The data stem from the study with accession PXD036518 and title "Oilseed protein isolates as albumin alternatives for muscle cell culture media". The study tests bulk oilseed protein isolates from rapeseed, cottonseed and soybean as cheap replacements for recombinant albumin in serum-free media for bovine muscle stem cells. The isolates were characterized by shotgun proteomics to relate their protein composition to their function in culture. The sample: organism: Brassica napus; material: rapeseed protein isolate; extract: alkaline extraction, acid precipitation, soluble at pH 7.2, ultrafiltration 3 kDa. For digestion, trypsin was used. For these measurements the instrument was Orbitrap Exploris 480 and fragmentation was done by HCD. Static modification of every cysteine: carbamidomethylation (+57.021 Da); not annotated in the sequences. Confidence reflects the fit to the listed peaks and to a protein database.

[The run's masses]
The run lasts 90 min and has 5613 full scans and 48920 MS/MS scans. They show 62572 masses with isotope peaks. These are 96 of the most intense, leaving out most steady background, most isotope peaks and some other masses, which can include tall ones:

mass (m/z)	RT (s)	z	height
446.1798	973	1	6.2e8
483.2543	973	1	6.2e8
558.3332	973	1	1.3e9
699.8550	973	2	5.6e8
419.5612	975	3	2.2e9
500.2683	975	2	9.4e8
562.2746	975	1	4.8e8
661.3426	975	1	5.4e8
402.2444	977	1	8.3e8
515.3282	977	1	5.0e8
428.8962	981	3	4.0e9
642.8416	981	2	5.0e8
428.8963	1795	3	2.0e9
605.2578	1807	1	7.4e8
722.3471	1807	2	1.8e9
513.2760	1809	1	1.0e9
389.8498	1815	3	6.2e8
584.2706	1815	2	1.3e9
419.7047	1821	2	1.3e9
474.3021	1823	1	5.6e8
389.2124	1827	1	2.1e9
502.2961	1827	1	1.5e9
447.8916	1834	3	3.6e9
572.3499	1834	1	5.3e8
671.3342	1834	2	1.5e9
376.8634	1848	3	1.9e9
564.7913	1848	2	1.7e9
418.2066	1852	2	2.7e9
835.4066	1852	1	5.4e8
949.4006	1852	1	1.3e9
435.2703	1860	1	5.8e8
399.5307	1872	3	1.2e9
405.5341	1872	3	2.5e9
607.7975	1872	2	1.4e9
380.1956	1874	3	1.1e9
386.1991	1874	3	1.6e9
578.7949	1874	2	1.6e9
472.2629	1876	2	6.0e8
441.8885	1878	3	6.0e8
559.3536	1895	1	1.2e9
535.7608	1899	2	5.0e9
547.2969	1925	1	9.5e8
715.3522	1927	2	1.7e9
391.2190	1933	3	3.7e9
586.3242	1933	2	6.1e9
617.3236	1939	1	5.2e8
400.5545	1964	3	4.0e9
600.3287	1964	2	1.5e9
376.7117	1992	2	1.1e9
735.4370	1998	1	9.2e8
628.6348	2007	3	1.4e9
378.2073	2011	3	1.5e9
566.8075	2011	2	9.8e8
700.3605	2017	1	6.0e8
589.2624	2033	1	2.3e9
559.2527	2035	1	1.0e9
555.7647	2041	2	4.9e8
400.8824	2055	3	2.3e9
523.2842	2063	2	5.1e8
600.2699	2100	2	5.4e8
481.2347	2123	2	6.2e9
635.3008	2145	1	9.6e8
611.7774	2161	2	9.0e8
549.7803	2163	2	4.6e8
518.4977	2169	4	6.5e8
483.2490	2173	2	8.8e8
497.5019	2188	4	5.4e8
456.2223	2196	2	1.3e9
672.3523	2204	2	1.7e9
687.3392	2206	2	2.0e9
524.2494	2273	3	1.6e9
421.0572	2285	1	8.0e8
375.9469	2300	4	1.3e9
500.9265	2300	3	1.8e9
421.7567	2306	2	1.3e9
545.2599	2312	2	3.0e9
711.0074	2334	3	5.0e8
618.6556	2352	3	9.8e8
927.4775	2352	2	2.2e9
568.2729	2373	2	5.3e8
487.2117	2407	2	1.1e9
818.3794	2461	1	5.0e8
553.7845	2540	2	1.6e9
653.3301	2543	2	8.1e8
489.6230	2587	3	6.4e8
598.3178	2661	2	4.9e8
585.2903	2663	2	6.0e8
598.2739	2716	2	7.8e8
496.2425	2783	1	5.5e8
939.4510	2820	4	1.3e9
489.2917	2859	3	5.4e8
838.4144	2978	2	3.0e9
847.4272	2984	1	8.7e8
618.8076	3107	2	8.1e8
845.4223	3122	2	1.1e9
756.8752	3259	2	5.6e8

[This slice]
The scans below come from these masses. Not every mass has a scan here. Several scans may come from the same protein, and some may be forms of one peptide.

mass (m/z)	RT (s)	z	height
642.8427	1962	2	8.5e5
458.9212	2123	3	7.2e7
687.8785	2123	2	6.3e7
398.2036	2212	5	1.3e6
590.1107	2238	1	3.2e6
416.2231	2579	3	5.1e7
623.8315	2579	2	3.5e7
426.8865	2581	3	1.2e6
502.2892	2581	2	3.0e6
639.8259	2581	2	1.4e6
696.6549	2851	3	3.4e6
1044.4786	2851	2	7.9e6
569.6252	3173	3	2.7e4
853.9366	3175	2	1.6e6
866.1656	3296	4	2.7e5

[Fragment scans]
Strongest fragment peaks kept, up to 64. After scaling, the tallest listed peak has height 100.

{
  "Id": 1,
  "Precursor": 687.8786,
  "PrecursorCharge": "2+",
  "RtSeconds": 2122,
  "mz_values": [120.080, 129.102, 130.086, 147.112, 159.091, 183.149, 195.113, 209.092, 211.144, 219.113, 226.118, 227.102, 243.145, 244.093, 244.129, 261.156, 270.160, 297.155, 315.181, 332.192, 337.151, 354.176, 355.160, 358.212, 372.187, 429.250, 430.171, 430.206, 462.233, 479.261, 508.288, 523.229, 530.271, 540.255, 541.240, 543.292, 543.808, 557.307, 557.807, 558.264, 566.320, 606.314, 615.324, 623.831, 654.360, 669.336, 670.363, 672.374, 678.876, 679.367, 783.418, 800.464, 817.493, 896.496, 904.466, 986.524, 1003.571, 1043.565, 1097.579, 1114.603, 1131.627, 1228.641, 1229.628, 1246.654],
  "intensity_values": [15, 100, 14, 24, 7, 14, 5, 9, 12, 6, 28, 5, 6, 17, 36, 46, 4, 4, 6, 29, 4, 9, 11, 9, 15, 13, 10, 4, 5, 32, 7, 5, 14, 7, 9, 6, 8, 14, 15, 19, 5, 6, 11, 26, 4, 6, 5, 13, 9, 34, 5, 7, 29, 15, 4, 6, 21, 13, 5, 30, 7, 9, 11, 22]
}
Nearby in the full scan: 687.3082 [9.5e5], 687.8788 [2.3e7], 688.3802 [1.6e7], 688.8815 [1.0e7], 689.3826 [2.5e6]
Peak identities: 147.11 y1, 261.16 y2, 332.19 y3, 479.26 y4, 817.49 y7, 1003.57 y8, 1131.63 y9, 566.32 y9²⁺, 1246.65 y10, 623.83 y10²⁺, 244.13 b2, 372.19 b3, 558.26 b4, 783.42 b6, 896.50 b7, 1043.57 b8, 1114.60 b9, 557.81 b9²⁺, 1228.64 b10, 129.10 y1-H2O, 130.09 y1-NH3, 243.15 y2-H2O, 462.23 y4-NH3, 672.37 y6-NH3, 800.46 y7-NH3, 1229.63 y10-NH3, 615.32 y10-NH3²⁺, 226.12 b2-H2O, 227.10 b2-NH3, 354.18 b3-H2O, 355.16 b3-NH3, 540.26 b4-H2O, 541.24 b4-NH3, 669.34 b5-NH3, 1097.58 b9-NH3, 606.31 b10-NH3²⁺, 530.27 a4, 678.88 prec-H2O²⁺, 679.37 prec-NH3²⁺, 183.15 PI-CO internal, 211.14 PI internal, 219.11 FA internal, 244.09 DQ internal, 315.18 WK internal, 358.21 PIF internal, 429.25 PIFA internal, 430.17 DQW internal, 543.29 PIFAN internal, 120.08 imm F, 159.09 imm W
Best match: KDQWKPIFANK (0.99)

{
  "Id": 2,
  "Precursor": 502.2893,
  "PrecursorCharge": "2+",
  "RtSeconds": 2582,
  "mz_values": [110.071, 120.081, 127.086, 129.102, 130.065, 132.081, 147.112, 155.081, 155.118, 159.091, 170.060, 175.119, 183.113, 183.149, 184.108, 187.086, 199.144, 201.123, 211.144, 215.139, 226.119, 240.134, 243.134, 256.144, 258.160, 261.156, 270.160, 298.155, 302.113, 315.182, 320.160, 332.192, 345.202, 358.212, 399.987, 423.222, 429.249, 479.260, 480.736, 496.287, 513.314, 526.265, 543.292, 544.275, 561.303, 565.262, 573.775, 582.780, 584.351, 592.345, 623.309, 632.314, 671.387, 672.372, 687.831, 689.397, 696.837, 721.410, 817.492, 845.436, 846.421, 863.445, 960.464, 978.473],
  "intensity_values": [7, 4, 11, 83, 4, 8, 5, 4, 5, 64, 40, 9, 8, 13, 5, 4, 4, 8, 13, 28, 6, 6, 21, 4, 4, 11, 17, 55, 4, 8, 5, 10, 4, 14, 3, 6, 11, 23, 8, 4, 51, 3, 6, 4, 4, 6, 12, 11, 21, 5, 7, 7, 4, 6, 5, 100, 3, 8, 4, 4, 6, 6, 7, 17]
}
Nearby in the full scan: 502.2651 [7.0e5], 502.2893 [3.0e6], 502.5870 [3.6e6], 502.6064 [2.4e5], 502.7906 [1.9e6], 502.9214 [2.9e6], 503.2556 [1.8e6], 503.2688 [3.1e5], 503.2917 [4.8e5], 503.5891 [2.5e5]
Relative to scan 1, the neutral mass is about 371.18 Da lighter. The peaks in common include scan 1's y1, y2, y3, y4 and y7.
Peak identities: 147.11 y1, 261.16 y2, 332.19 y3, 479.26 y4, 240.13 y4²⁺, 592.35 y5, 689.40 y6, 345.20 y6²⁺, 817.49 y7, 315.18 b2, 129.10 y1-H2O, 672.37 y6-NH3, 298.16 b2-NH3, 358.21 PIF internal, 429.25 PIFA internal, 543.29 PIFAN internal, 120.08 imm F, 159.09 imm W
Best match: WKPIFANK (0.99)

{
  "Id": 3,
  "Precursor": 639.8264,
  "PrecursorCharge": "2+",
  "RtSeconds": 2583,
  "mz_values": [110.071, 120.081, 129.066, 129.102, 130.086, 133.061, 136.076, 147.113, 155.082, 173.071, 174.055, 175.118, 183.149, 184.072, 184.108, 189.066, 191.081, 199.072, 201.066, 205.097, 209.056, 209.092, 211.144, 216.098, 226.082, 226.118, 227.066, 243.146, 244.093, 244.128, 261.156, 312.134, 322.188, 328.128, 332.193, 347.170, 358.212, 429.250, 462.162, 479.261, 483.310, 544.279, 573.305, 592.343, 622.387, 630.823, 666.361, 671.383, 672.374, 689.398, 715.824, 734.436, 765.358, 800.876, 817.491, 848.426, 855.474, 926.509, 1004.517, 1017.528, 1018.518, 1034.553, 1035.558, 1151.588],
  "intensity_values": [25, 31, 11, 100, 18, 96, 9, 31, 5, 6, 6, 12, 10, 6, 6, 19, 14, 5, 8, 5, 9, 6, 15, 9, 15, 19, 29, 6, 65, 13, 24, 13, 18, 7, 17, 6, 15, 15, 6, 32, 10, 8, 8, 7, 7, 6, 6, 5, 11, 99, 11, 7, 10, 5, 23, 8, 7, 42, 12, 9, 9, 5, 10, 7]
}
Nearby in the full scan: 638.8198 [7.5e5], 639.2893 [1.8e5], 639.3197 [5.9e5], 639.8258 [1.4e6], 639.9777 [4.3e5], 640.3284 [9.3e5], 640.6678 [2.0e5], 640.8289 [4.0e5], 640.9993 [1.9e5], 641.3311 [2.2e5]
Compared with scan 1, the neutral mass is about 96.10 Da lighter. Shared peaks include that scan's y1, y2, y3, y4 and y7. Moved by the same mass: scan 1's b4 to 462.16 (b3 here).
Peak identities: 147.11 y1, 261.16 y2, 332.19 y3, 479.26 y4, 592.34 y5, 689.40 y6, 817.49 y7, 1035.56 y8, 244.09 b2, 462.16 b3, 129.10 y1-H2O, 130.09 y1-NH3, 243.15 y2-H2O, 244.13 y2-NH3, 672.37 y6-NH3, 226.08 b2-H2O, 227.07 b2-NH3, 216.10 a2, 630.82 prec-H2O²⁺, 183.15 PI-CO internal, 211.14 PI internal, 347.17 W[Dioxidation]K internal, 358.21 PIF internal, 429.25 PIFA internal, 120.08 imm F
Best match: DQW[Dioxidation]KPIFANK (0.90)

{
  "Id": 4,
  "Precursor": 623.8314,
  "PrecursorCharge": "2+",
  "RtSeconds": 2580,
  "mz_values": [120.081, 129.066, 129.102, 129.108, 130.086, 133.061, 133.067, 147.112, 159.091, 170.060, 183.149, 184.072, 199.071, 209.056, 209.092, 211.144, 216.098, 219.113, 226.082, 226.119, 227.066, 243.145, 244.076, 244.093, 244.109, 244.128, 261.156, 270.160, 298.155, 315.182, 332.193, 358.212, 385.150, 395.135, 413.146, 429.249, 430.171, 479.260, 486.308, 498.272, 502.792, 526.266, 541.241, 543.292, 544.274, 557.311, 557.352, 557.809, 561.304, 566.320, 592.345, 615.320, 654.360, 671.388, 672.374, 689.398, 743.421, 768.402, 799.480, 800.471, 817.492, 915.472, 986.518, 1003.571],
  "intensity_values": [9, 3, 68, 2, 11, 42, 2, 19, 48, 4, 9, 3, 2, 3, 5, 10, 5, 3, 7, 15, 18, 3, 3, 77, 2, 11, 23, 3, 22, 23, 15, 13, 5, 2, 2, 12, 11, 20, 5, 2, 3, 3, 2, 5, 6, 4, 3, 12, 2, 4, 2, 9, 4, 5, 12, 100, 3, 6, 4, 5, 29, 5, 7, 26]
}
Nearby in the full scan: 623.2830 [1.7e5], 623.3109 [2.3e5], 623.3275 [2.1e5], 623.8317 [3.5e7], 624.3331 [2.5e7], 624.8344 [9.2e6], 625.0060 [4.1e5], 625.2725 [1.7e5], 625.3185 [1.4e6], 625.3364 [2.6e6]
Against scan 3, the neutral mass is about 31.99 Da lighter. Shared peaks include that scan's b2, y1, y2, y3, y4, y5, y6 and y7. Shifted by that mass: that scan's b3 to 430.17, y8 to 1003.57.
Peak identities: 147.11 y1, 261.16 y2, 332.19 y3, 479.26 y4, 592.35 y5, 689.40 y6, 817.49 y7, 1003.57 y8, 566.32 y9²⁺, 244.09 b2, 430.17 b3, 768.40 b6, 915.47 b7, 129.10 y1-H2O, 130.09 y1-NH3, 243.15 y2-H2O, 244.13 y2-NH3, 672.37 y6-NH3, 800.47 y7-NH3, 557.81 y9-NH3²⁺, 226.08 b2-H2O, 227.07 b2-NH3, 413.15 b3-NH3, 541.24 b4-NH3, 216.10 a2, 615.32 prec-NH3²⁺, 183.15 PI-CO internal, 211.14 PI internal, 219.11 FA internal, 315.18 WK internal, 358.21 PIF internal, 429.25 PIFA internal, 486.31 KPIF internal, 543.29 PIFAN internal, 120.08 imm F, 159.09 imm W
Best match: DQWKPIFANK (0.99)

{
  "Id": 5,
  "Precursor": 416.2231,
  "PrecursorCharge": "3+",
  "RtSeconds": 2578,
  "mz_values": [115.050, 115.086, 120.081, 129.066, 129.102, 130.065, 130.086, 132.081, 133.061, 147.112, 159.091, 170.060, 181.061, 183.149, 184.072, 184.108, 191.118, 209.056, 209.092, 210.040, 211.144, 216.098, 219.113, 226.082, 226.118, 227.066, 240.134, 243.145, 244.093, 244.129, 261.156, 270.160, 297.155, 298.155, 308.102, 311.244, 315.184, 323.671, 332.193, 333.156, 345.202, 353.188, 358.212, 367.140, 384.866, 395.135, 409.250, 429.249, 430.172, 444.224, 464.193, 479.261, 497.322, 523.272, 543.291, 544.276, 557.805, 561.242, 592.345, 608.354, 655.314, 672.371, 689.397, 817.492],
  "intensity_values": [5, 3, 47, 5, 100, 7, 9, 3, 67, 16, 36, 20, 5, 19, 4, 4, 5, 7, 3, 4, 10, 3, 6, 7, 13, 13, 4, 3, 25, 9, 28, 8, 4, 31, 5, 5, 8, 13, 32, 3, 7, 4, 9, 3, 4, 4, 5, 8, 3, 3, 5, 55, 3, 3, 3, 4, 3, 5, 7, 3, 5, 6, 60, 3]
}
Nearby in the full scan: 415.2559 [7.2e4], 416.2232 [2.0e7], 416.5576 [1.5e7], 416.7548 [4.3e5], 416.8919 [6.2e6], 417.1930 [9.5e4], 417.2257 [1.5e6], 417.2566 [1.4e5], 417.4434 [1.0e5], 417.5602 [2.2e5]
The same neutral mass as scan 4, in a different charge state and at about the same time. The peaks in common include that scan's b3, y1, y2, y3, y4, y5, y6 and y7.
Peak identities: 147.11 y1, 261.16 y2, 332.19 y3, 479.26 y4, 240.13 y4²⁺, 592.35 y5, 689.40 y6, 345.20 y6²⁺, 817.49 y7, 409.25 y7²⁺, 244.09 b2, 430.17 b3, 655.31 b5, 129.10 y1-H2O, 130.09 y1-NH3, 243.15 y2-H2O, 244.13 y2-NH3, 672.37 y6-NH3, 557.81 y9-NH3²⁺, 226.08 b2-H2O, 227.07 b2-NH3, 216.10 a2, 183.15 PI-CO internal, 191.12 FA-CO internal, 211.14 PI internal, 219.11 FA internal, 315.18 WK internal, 333.16 FAN internal, 358.21 PIF internal, 429.25 PIFA internal, 543.29 PIFAN internal, 120.08 imm F, 159.09 imm W
Best match: DQWKPIFANK (0.99)

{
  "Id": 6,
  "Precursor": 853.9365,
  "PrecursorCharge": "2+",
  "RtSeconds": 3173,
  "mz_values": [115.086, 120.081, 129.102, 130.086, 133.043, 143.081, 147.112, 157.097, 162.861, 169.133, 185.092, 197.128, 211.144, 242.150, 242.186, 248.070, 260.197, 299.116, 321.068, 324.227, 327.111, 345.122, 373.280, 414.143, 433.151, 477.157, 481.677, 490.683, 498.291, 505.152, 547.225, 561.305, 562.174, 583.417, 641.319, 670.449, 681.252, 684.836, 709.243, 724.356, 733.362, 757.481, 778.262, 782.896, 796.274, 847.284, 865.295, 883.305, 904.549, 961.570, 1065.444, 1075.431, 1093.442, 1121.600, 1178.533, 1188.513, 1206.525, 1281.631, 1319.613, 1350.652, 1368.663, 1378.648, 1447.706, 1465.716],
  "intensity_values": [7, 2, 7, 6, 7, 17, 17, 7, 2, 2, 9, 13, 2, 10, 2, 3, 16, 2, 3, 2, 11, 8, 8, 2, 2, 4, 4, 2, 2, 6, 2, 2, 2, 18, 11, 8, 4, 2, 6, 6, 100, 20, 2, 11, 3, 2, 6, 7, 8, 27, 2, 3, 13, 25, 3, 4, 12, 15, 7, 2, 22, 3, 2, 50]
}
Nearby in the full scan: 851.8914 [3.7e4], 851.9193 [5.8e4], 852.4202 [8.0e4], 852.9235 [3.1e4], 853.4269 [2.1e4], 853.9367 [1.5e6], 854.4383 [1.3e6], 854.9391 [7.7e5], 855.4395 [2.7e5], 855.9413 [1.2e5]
Peak identities: 147.11 y1, 260.20 y2, 373.28 y3, 583.42 y5, 670.45 y6, 757.48 y7, 904.55 y8, 961.57 y9, 1121.60 y10, 561.31 y10²⁺, 1281.63 y11, 641.32 y11²⁺, 1368.66 y12, 684.84 y12²⁺, 1465.72 y13, 733.36 y13²⁺, 782.90 y14²⁺, 143.08 b2, 242.15 b3, 129.10 y1-H2O, 130.09 y1-NH3, 242.19 y2-H2O, 1350.65 y12-H2O, 1447.71 y13-H2O, 724.36 y13-H2O²⁺, 115.09 a2, 157.10 PS-CO internal, 169.13 VP-CO internal, 185.09 PS internal, 197.13 VP internal, 211.14 PL internal, 248.07 SC internal, 321.07 CC internal, 324.23 PLL internal, 327.11 PSC-H2O internal, 345.12 PSC internal, 505.15 PSCC internal, 562.17 PSCCG internal, 709.24 PSCCGF internal, 120.08 imm F, 133.04 imm C(cam)
Best match: AAVPSCCGFSSPLLIK (0.99)

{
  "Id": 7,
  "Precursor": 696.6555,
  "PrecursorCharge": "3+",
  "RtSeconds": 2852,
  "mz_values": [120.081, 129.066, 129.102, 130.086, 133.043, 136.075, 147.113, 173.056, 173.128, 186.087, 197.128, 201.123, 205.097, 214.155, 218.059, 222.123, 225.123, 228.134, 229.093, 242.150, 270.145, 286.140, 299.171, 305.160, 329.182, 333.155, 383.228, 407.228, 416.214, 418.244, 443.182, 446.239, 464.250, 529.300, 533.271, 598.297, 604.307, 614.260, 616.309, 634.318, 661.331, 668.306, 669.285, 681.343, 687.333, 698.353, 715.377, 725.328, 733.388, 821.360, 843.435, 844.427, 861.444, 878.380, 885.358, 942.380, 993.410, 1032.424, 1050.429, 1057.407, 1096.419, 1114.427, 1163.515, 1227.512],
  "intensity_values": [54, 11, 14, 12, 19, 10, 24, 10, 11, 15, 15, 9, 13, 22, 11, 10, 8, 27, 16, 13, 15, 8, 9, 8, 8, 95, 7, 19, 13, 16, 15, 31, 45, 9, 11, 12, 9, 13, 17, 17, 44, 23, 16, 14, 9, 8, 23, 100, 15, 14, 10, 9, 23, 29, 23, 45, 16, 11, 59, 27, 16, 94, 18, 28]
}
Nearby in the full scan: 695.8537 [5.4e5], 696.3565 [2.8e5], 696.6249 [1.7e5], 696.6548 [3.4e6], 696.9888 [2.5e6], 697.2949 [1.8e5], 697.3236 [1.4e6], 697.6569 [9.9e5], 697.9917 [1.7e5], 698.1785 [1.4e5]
Peak identities: 147.11 y1, 407.23 y3, 464.25 y4, 668.31 y6, 725.33 y7, 885.36 y8, 443.18 y8²⁺, 942.38 y9, 1057.41 y10, 1114.43 y11, 1227.51 y12, 614.26 y12²⁺, 205.10 b2, 333.16 b3, 446.24 b4, 533.27 b5, 634.32 b6, 733.39 b7, 861.44 b8, 129.10 y1-H2O, 130.09 y1-NH3, 604.31 y6-CH4SO, 661.33 y7-CH4SO, 821.36 y8-CH4SO, 878.38 y9-CH4SO, 993.41 y10-CH4SO, 1050.43 y11-CH4SO, 1096.42 y11-H2O, 1163.52 y12-CH4SO, 669.29 y13-H2O²⁺, 616.31 b6-H2O, 715.38 b7-H2O, 843.44 b8-H2O, 305.16 a3, 418.24 a4, 173.06 GD internal, 173.13 IS-CO internal, 186.09 GQ internal, 201.12 IS internal, 214.16 QI-CO internal, 218.06 GC internal, 228.13 VQ internal, 242.15 QI internal, 286.14 IGD internal, 299.17 GQI internal, 329.18 QIS internal, 416.21 STVQ internal, 120.08 imm F, 133.04 imm C(cam), 136.08 imm Y
Best match: FGQISTVQIGDGCGGM[Oxidation]GPYK (0.99)

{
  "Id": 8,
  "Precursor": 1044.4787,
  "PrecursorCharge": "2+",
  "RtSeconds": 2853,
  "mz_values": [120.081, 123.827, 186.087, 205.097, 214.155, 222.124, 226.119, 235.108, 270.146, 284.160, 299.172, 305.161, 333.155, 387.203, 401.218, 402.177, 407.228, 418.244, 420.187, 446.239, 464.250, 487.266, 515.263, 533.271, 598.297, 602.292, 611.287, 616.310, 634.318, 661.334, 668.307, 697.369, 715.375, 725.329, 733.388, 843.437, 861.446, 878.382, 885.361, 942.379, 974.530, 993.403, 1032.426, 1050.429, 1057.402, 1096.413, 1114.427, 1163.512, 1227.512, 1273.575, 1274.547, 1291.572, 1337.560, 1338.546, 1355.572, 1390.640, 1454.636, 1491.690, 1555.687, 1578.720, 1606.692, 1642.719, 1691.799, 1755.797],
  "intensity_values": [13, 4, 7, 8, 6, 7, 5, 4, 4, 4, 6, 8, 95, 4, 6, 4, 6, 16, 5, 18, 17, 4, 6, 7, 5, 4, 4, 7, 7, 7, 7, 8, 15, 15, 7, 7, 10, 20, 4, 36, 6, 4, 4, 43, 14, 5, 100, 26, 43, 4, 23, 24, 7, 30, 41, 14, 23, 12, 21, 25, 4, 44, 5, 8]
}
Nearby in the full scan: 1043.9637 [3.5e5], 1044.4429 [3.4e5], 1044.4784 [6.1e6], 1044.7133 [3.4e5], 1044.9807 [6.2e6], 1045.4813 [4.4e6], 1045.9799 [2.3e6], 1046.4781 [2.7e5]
The same neutral mass as scan 7, in a different charge state and at about the same time. Shared peaks include scan 7's y4, y6, y7, y8, y9, y10, y11 and y12.
Peak identities: 407.23 y3, 464.25 y4, 611.29 y5, 668.31 y6, 725.33 y7, 885.36 y8, 942.38 y9, 1057.40 y10, 1114.43 y11, 1227.51 y12, 1355.57 y13, 1454.64 y14, 1555.69 y15, 1642.72 y16, 1755.80 y17, 205.10 b2, 333.16 b3, 446.24 b4, 533.27 b5, 634.32 b6, 733.39 b7, 861.45 b8, 974.53 b9, 661.33 y7-CH4SO, 878.38 y9-CH4SO, 993.40 y10-CH4SO, 1050.43 y11-CH4SO, 1096.41 y11-H2O, 1163.51 y12-CH4SO, 1291.57 y13-CH4SO, 1337.56 y13-H2O, 1338.55 y13-NH3, 1390.64 y14-CH4SO, 1491.69 y15-CH4SO, 1578.72 y16-CH4SO, 1691.80 y17-CH4SO, 515.26 b5-H2O, 616.31 b6-H2O, 715.38 b7-H2O, 843.44 b8-H2O, 1606.69 b16-H2O, 305.16 a3, 418.24 a4, 186.09 GQ internal, 299.17 GQI internal, 120.08 imm F
Best match: FGQISTVQIGDGCGGM[Oxidation]GPYK (0.99)

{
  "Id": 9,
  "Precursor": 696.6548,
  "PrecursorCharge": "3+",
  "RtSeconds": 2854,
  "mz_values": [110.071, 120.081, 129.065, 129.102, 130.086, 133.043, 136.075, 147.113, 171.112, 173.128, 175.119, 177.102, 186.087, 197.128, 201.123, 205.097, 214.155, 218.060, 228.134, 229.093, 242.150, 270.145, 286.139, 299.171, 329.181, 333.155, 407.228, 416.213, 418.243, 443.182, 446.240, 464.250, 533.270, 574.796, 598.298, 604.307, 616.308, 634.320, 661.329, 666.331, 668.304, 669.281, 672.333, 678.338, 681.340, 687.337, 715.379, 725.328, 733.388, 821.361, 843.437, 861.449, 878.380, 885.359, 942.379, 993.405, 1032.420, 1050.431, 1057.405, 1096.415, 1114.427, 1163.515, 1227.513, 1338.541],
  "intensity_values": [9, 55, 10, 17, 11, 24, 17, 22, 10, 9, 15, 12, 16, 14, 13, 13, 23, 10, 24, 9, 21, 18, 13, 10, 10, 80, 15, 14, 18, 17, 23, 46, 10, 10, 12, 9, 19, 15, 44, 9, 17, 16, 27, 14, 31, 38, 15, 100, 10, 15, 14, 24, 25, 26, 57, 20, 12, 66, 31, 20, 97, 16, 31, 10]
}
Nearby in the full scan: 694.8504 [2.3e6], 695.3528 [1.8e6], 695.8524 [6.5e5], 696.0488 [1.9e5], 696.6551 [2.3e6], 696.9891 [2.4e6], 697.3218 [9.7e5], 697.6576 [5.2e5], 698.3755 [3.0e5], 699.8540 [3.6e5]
The same neutral mass as scan 8, in a different charge state and at about the same time. Shared peaks include scan 8's y4, y6, y7, y8, y9, y10, y11 and y12.
Peak identities: 147.11 y1, 407.23 y3, 464.25 y4, 668.30 y6, 725.33 y7, 885.36 y8, 443.18 y8²⁺, 942.38 y9, 1057.41 y10, 1114.43 y11, 1227.51 y12, 205.10 b2, 333.16 b3, 446.24 b4, 533.27 b5, 634.32 b6, 733.39 b7, 861.45 b8, 129.10 y1-H2O, 130.09 y1-NH3, 604.31 y6-CH4SO, 661.33 y7-CH4SO, 821.36 y8-CH4SO, 878.38 y9-CH4SO, 993.41 y10-CH4SO, 1050.43 y11-CH4SO, 1096.42 y11-H2O, 1163.52 y12-CH4SO, 1338.54 y13-NH3, 669.28 y13-H2O²⁺, 616.31 b6-H2O, 715.38 b7-H2O, 843.44 b8-H2O, 177.10 a2, 418.24 a4, 171.11 IG internal, 173.13 IS-CO internal, 186.09 GQ internal, 201.12 IS internal, 214.16 QI-CO internal, 218.06 GC internal, 228.13 VQ internal, 242.15 QI internal, 286.14 IGD internal, 299.17 GQI internal, 329.18 QIS internal, 416.21 STVQ internal, 120.08 imm F, 133.04 imm C(cam), 136.08 imm Y
Best match: FGQISTVQIGDGCGGM[Oxidation]GPYK (0.99)

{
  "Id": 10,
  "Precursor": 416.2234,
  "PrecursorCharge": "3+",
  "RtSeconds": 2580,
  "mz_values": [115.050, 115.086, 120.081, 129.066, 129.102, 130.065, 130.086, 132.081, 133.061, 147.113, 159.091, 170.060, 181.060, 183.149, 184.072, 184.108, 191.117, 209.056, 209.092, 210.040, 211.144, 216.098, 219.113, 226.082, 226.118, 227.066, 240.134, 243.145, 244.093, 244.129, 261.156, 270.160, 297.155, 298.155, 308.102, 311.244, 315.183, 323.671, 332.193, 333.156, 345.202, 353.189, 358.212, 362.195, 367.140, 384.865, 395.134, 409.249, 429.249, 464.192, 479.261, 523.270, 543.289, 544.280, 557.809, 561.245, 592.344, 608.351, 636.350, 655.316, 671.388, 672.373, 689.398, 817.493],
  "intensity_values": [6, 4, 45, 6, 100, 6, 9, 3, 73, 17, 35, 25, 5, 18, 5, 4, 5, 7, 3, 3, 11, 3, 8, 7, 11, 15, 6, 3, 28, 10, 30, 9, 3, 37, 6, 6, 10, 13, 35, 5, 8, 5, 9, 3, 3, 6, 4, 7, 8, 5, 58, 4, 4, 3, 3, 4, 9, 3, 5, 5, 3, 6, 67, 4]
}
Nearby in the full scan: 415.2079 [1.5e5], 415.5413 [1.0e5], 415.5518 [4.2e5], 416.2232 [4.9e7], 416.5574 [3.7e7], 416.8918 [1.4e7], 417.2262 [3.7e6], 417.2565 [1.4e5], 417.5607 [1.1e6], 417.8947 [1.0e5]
Same neutral mass as scan 4, in a different charge state and at about the same time. Shared peaks include scan 4's b2, y1, y2, y3, y4, y5, y6 and y7.
Peak identities: 147.11 y1, 261.16 y2, 332.19 y3, 479.26 y4, 240.13 y4²⁺, 592.34 y5, 689.40 y6, 345.20 y6²⁺, 817.49 y7, 409.25 y7²⁺, 244.09 b2, 655.32 b5, 129.10 y1-H2O, 130.09 y1-NH3, 243.15 y2-H2O, 244.13 y2-NH3, 672.37 y6-NH3, 557.81 y9-NH3²⁺, 226.08 b2-H2O, 227.07 b2-NH3, 216.10 a2, 183.15 PI-CO internal, 191.12 FA-CO internal, 211.14 PI internal, 219.11 FA internal, 315.18 WK internal, 333.16 FAN internal, 358.21 PIF internal, 429.25 PIFA internal, 543.29 PIFAN internal, 120.08 imm F, 159.09 imm W
Best match: DQWKPIFANK (0.99)

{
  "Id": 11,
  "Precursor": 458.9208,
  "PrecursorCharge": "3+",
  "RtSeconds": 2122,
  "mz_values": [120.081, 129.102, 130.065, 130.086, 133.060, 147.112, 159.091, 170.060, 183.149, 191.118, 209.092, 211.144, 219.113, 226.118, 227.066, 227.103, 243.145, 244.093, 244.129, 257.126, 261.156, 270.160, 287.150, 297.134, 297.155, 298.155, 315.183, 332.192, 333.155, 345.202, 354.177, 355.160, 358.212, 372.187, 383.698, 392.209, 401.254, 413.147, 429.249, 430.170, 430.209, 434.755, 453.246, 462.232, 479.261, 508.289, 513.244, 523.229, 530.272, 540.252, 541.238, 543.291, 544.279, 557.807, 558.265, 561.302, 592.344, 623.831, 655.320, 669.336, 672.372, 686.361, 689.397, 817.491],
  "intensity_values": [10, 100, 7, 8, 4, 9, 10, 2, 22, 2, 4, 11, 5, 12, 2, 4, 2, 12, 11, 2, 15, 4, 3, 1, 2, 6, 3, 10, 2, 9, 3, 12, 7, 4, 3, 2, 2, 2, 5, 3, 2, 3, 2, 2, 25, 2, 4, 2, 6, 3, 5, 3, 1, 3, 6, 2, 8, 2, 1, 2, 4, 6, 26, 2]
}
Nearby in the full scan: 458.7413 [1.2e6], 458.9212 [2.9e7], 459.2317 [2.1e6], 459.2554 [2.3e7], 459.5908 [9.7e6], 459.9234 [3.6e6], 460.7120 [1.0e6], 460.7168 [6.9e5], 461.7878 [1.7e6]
Same neutral mass as scan 1, at another charge and at about the same time. The peaks in common include scan 1's b4, b9²⁺, y1, y2, y3, y4, y7 and y10²⁺.
Peak identities: 147.11 y1, 261.16 y2, 332.19 y3, 479.26 y4, 592.34 y5, 689.40 y6, 345.20 y6²⁺, 817.49 y7, 623.83 y10²⁺, 244.13 b2, 372.19 b3, 558.27 b4, 686.36 b5, 392.21 b6²⁺, 557.81 b9²⁺, 129.10 y1-H2O, 130.09 y1-NH3, 243.15 y2-H2O, 462.23 y4-NH3, 672.37 y6-NH3, 226.12 b2-H2O, 227.10 b2-NH3, 354.18 b3-H2O, 355.16 b3-NH3, 540.25 b4-H2O, 541.24 b4-NH3, 669.34 b5-NH3, 383.70 b6-NH3²⁺, 530.27 a4, 453.25 prec-NH3³⁺, 183.15 PI-CO internal, 191.12 FA-CO internal, 211.14 PI internal, 219.11 FA internal, 244.09 DQ internal, 315.18 WK internal, 333.16 FAN internal, 358.21 PIF internal, 429.25 PIFA internal, 430.17 DQW internal, 543.29 PIFAN internal, 120.08 imm F, 159.09 imm W
Best match: KDQWKPIFANK (0.99)

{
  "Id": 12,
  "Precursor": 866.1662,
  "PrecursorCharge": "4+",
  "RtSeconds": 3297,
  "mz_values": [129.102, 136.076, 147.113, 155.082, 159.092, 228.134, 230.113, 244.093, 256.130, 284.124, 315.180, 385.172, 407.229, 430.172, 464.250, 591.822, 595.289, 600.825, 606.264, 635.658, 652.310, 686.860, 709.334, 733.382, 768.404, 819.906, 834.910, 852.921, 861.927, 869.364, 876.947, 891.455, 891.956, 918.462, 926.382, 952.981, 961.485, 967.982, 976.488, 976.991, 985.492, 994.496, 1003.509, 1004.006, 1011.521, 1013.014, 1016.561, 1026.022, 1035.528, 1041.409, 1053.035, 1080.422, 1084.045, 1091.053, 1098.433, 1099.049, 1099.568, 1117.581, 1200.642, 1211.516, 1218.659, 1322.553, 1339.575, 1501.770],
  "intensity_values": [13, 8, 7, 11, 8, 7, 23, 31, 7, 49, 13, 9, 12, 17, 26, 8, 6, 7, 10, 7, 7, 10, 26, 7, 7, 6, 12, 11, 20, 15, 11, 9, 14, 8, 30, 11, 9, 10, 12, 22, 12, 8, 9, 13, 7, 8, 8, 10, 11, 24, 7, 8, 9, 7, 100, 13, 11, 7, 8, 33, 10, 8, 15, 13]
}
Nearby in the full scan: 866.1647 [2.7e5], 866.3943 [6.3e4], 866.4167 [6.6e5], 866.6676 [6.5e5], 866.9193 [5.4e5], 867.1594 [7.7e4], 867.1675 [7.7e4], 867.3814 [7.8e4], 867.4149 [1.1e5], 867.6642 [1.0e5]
Compared with scan 4, the neutral mass is about 2214.99 Da heavier. Shared peaks include that scan's b2, b3, b6 and y1.
Peak identities: 147.11 y1, 407.23 y3, 464.25 y4, 595.29 y5, 652.31 y6, 709.33 y7, 869.36 y8, 926.38 y9, 1041.41 y10, 1098.43 y11, 1211.52 y12, 606.26 y12²⁺, 1339.58 y13, 244.09 b2, 430.17 b3, 768.40 b6, 861.93 b13²⁺, 918.46 b14²⁺, 129.10 y1-H2O, 1080.42 y11-H2O, 1322.55 y13-NH3, 852.92 b13-H2O²⁺, 952.98 b15-H2O²⁺, 1003.51 b16-H2O²⁺, 1053.04 b17-H2O²⁺, 155.08 GP internal, 228.13 VQ internal, 315.18 WK internal, 136.08 imm Y, 159.09 imm W, 1004.01 b16-H2O²⁺ isotope
Best match: DQWKPIFANK[Hex]FGQISTVQIGDGCGGMGPYK (0.70); alternatively DQWK[Hex]PIFANKFGQISTVQIGDGCGGMGPYK (0.15); alternatively anything else (0.15)

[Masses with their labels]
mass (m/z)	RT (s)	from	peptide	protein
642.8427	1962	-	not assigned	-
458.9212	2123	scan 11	KDQWKPIFANK	hypothetical protein (A0A078HF78)
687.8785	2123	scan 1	KDQWKPIFANK	hypothetical protein (A0A078HF78)
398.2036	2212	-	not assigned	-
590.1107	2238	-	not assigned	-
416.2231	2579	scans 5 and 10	DQWKPIFANK	hypothetical protein (A0A078HF78)
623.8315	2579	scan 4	DQWKPIFANK	hypothetical protein (A0A078HF78)
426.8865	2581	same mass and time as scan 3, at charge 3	DQW[Dioxidation]KPIFANK	hypothetical protein (A0A078HF78)
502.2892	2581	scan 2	WKPIFANK	hypothetical protein (A0A078HF78)
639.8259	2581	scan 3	DQW[Dioxidation]KPIFANK	hypothetical protein (A0A078HF78)
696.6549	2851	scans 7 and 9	FGQISTVQIGDGCGGM[Oxidation]GPYK	hypothetical protein (A0A078HF78)
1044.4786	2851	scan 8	FGQISTVQIGDGCGGM[Oxidation]GPYK	hypothetical protein (A0A078HF78)
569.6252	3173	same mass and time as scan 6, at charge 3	AAVPSCCGFSSPLLIK	hypothetical protein (A0A078HF78)
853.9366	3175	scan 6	AAVPSCCGFSSPLLIK	hypothetical protein (A0A078HF78)
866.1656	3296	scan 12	DQWKPIFANK[Hex]FGQISTVQIGDGCGGMGPYK (site uncertain)	hypothetical protein (A0A078HF78)

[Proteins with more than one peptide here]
- Scans 1, 2, 3, 4, 5, 6, 7, 8, 9, 10, 11 and 12: 6 peptides of hypothetical protein (BnaC03g61870D, A0A078HF78). These scans cover residues 45-91 of its 577 residues.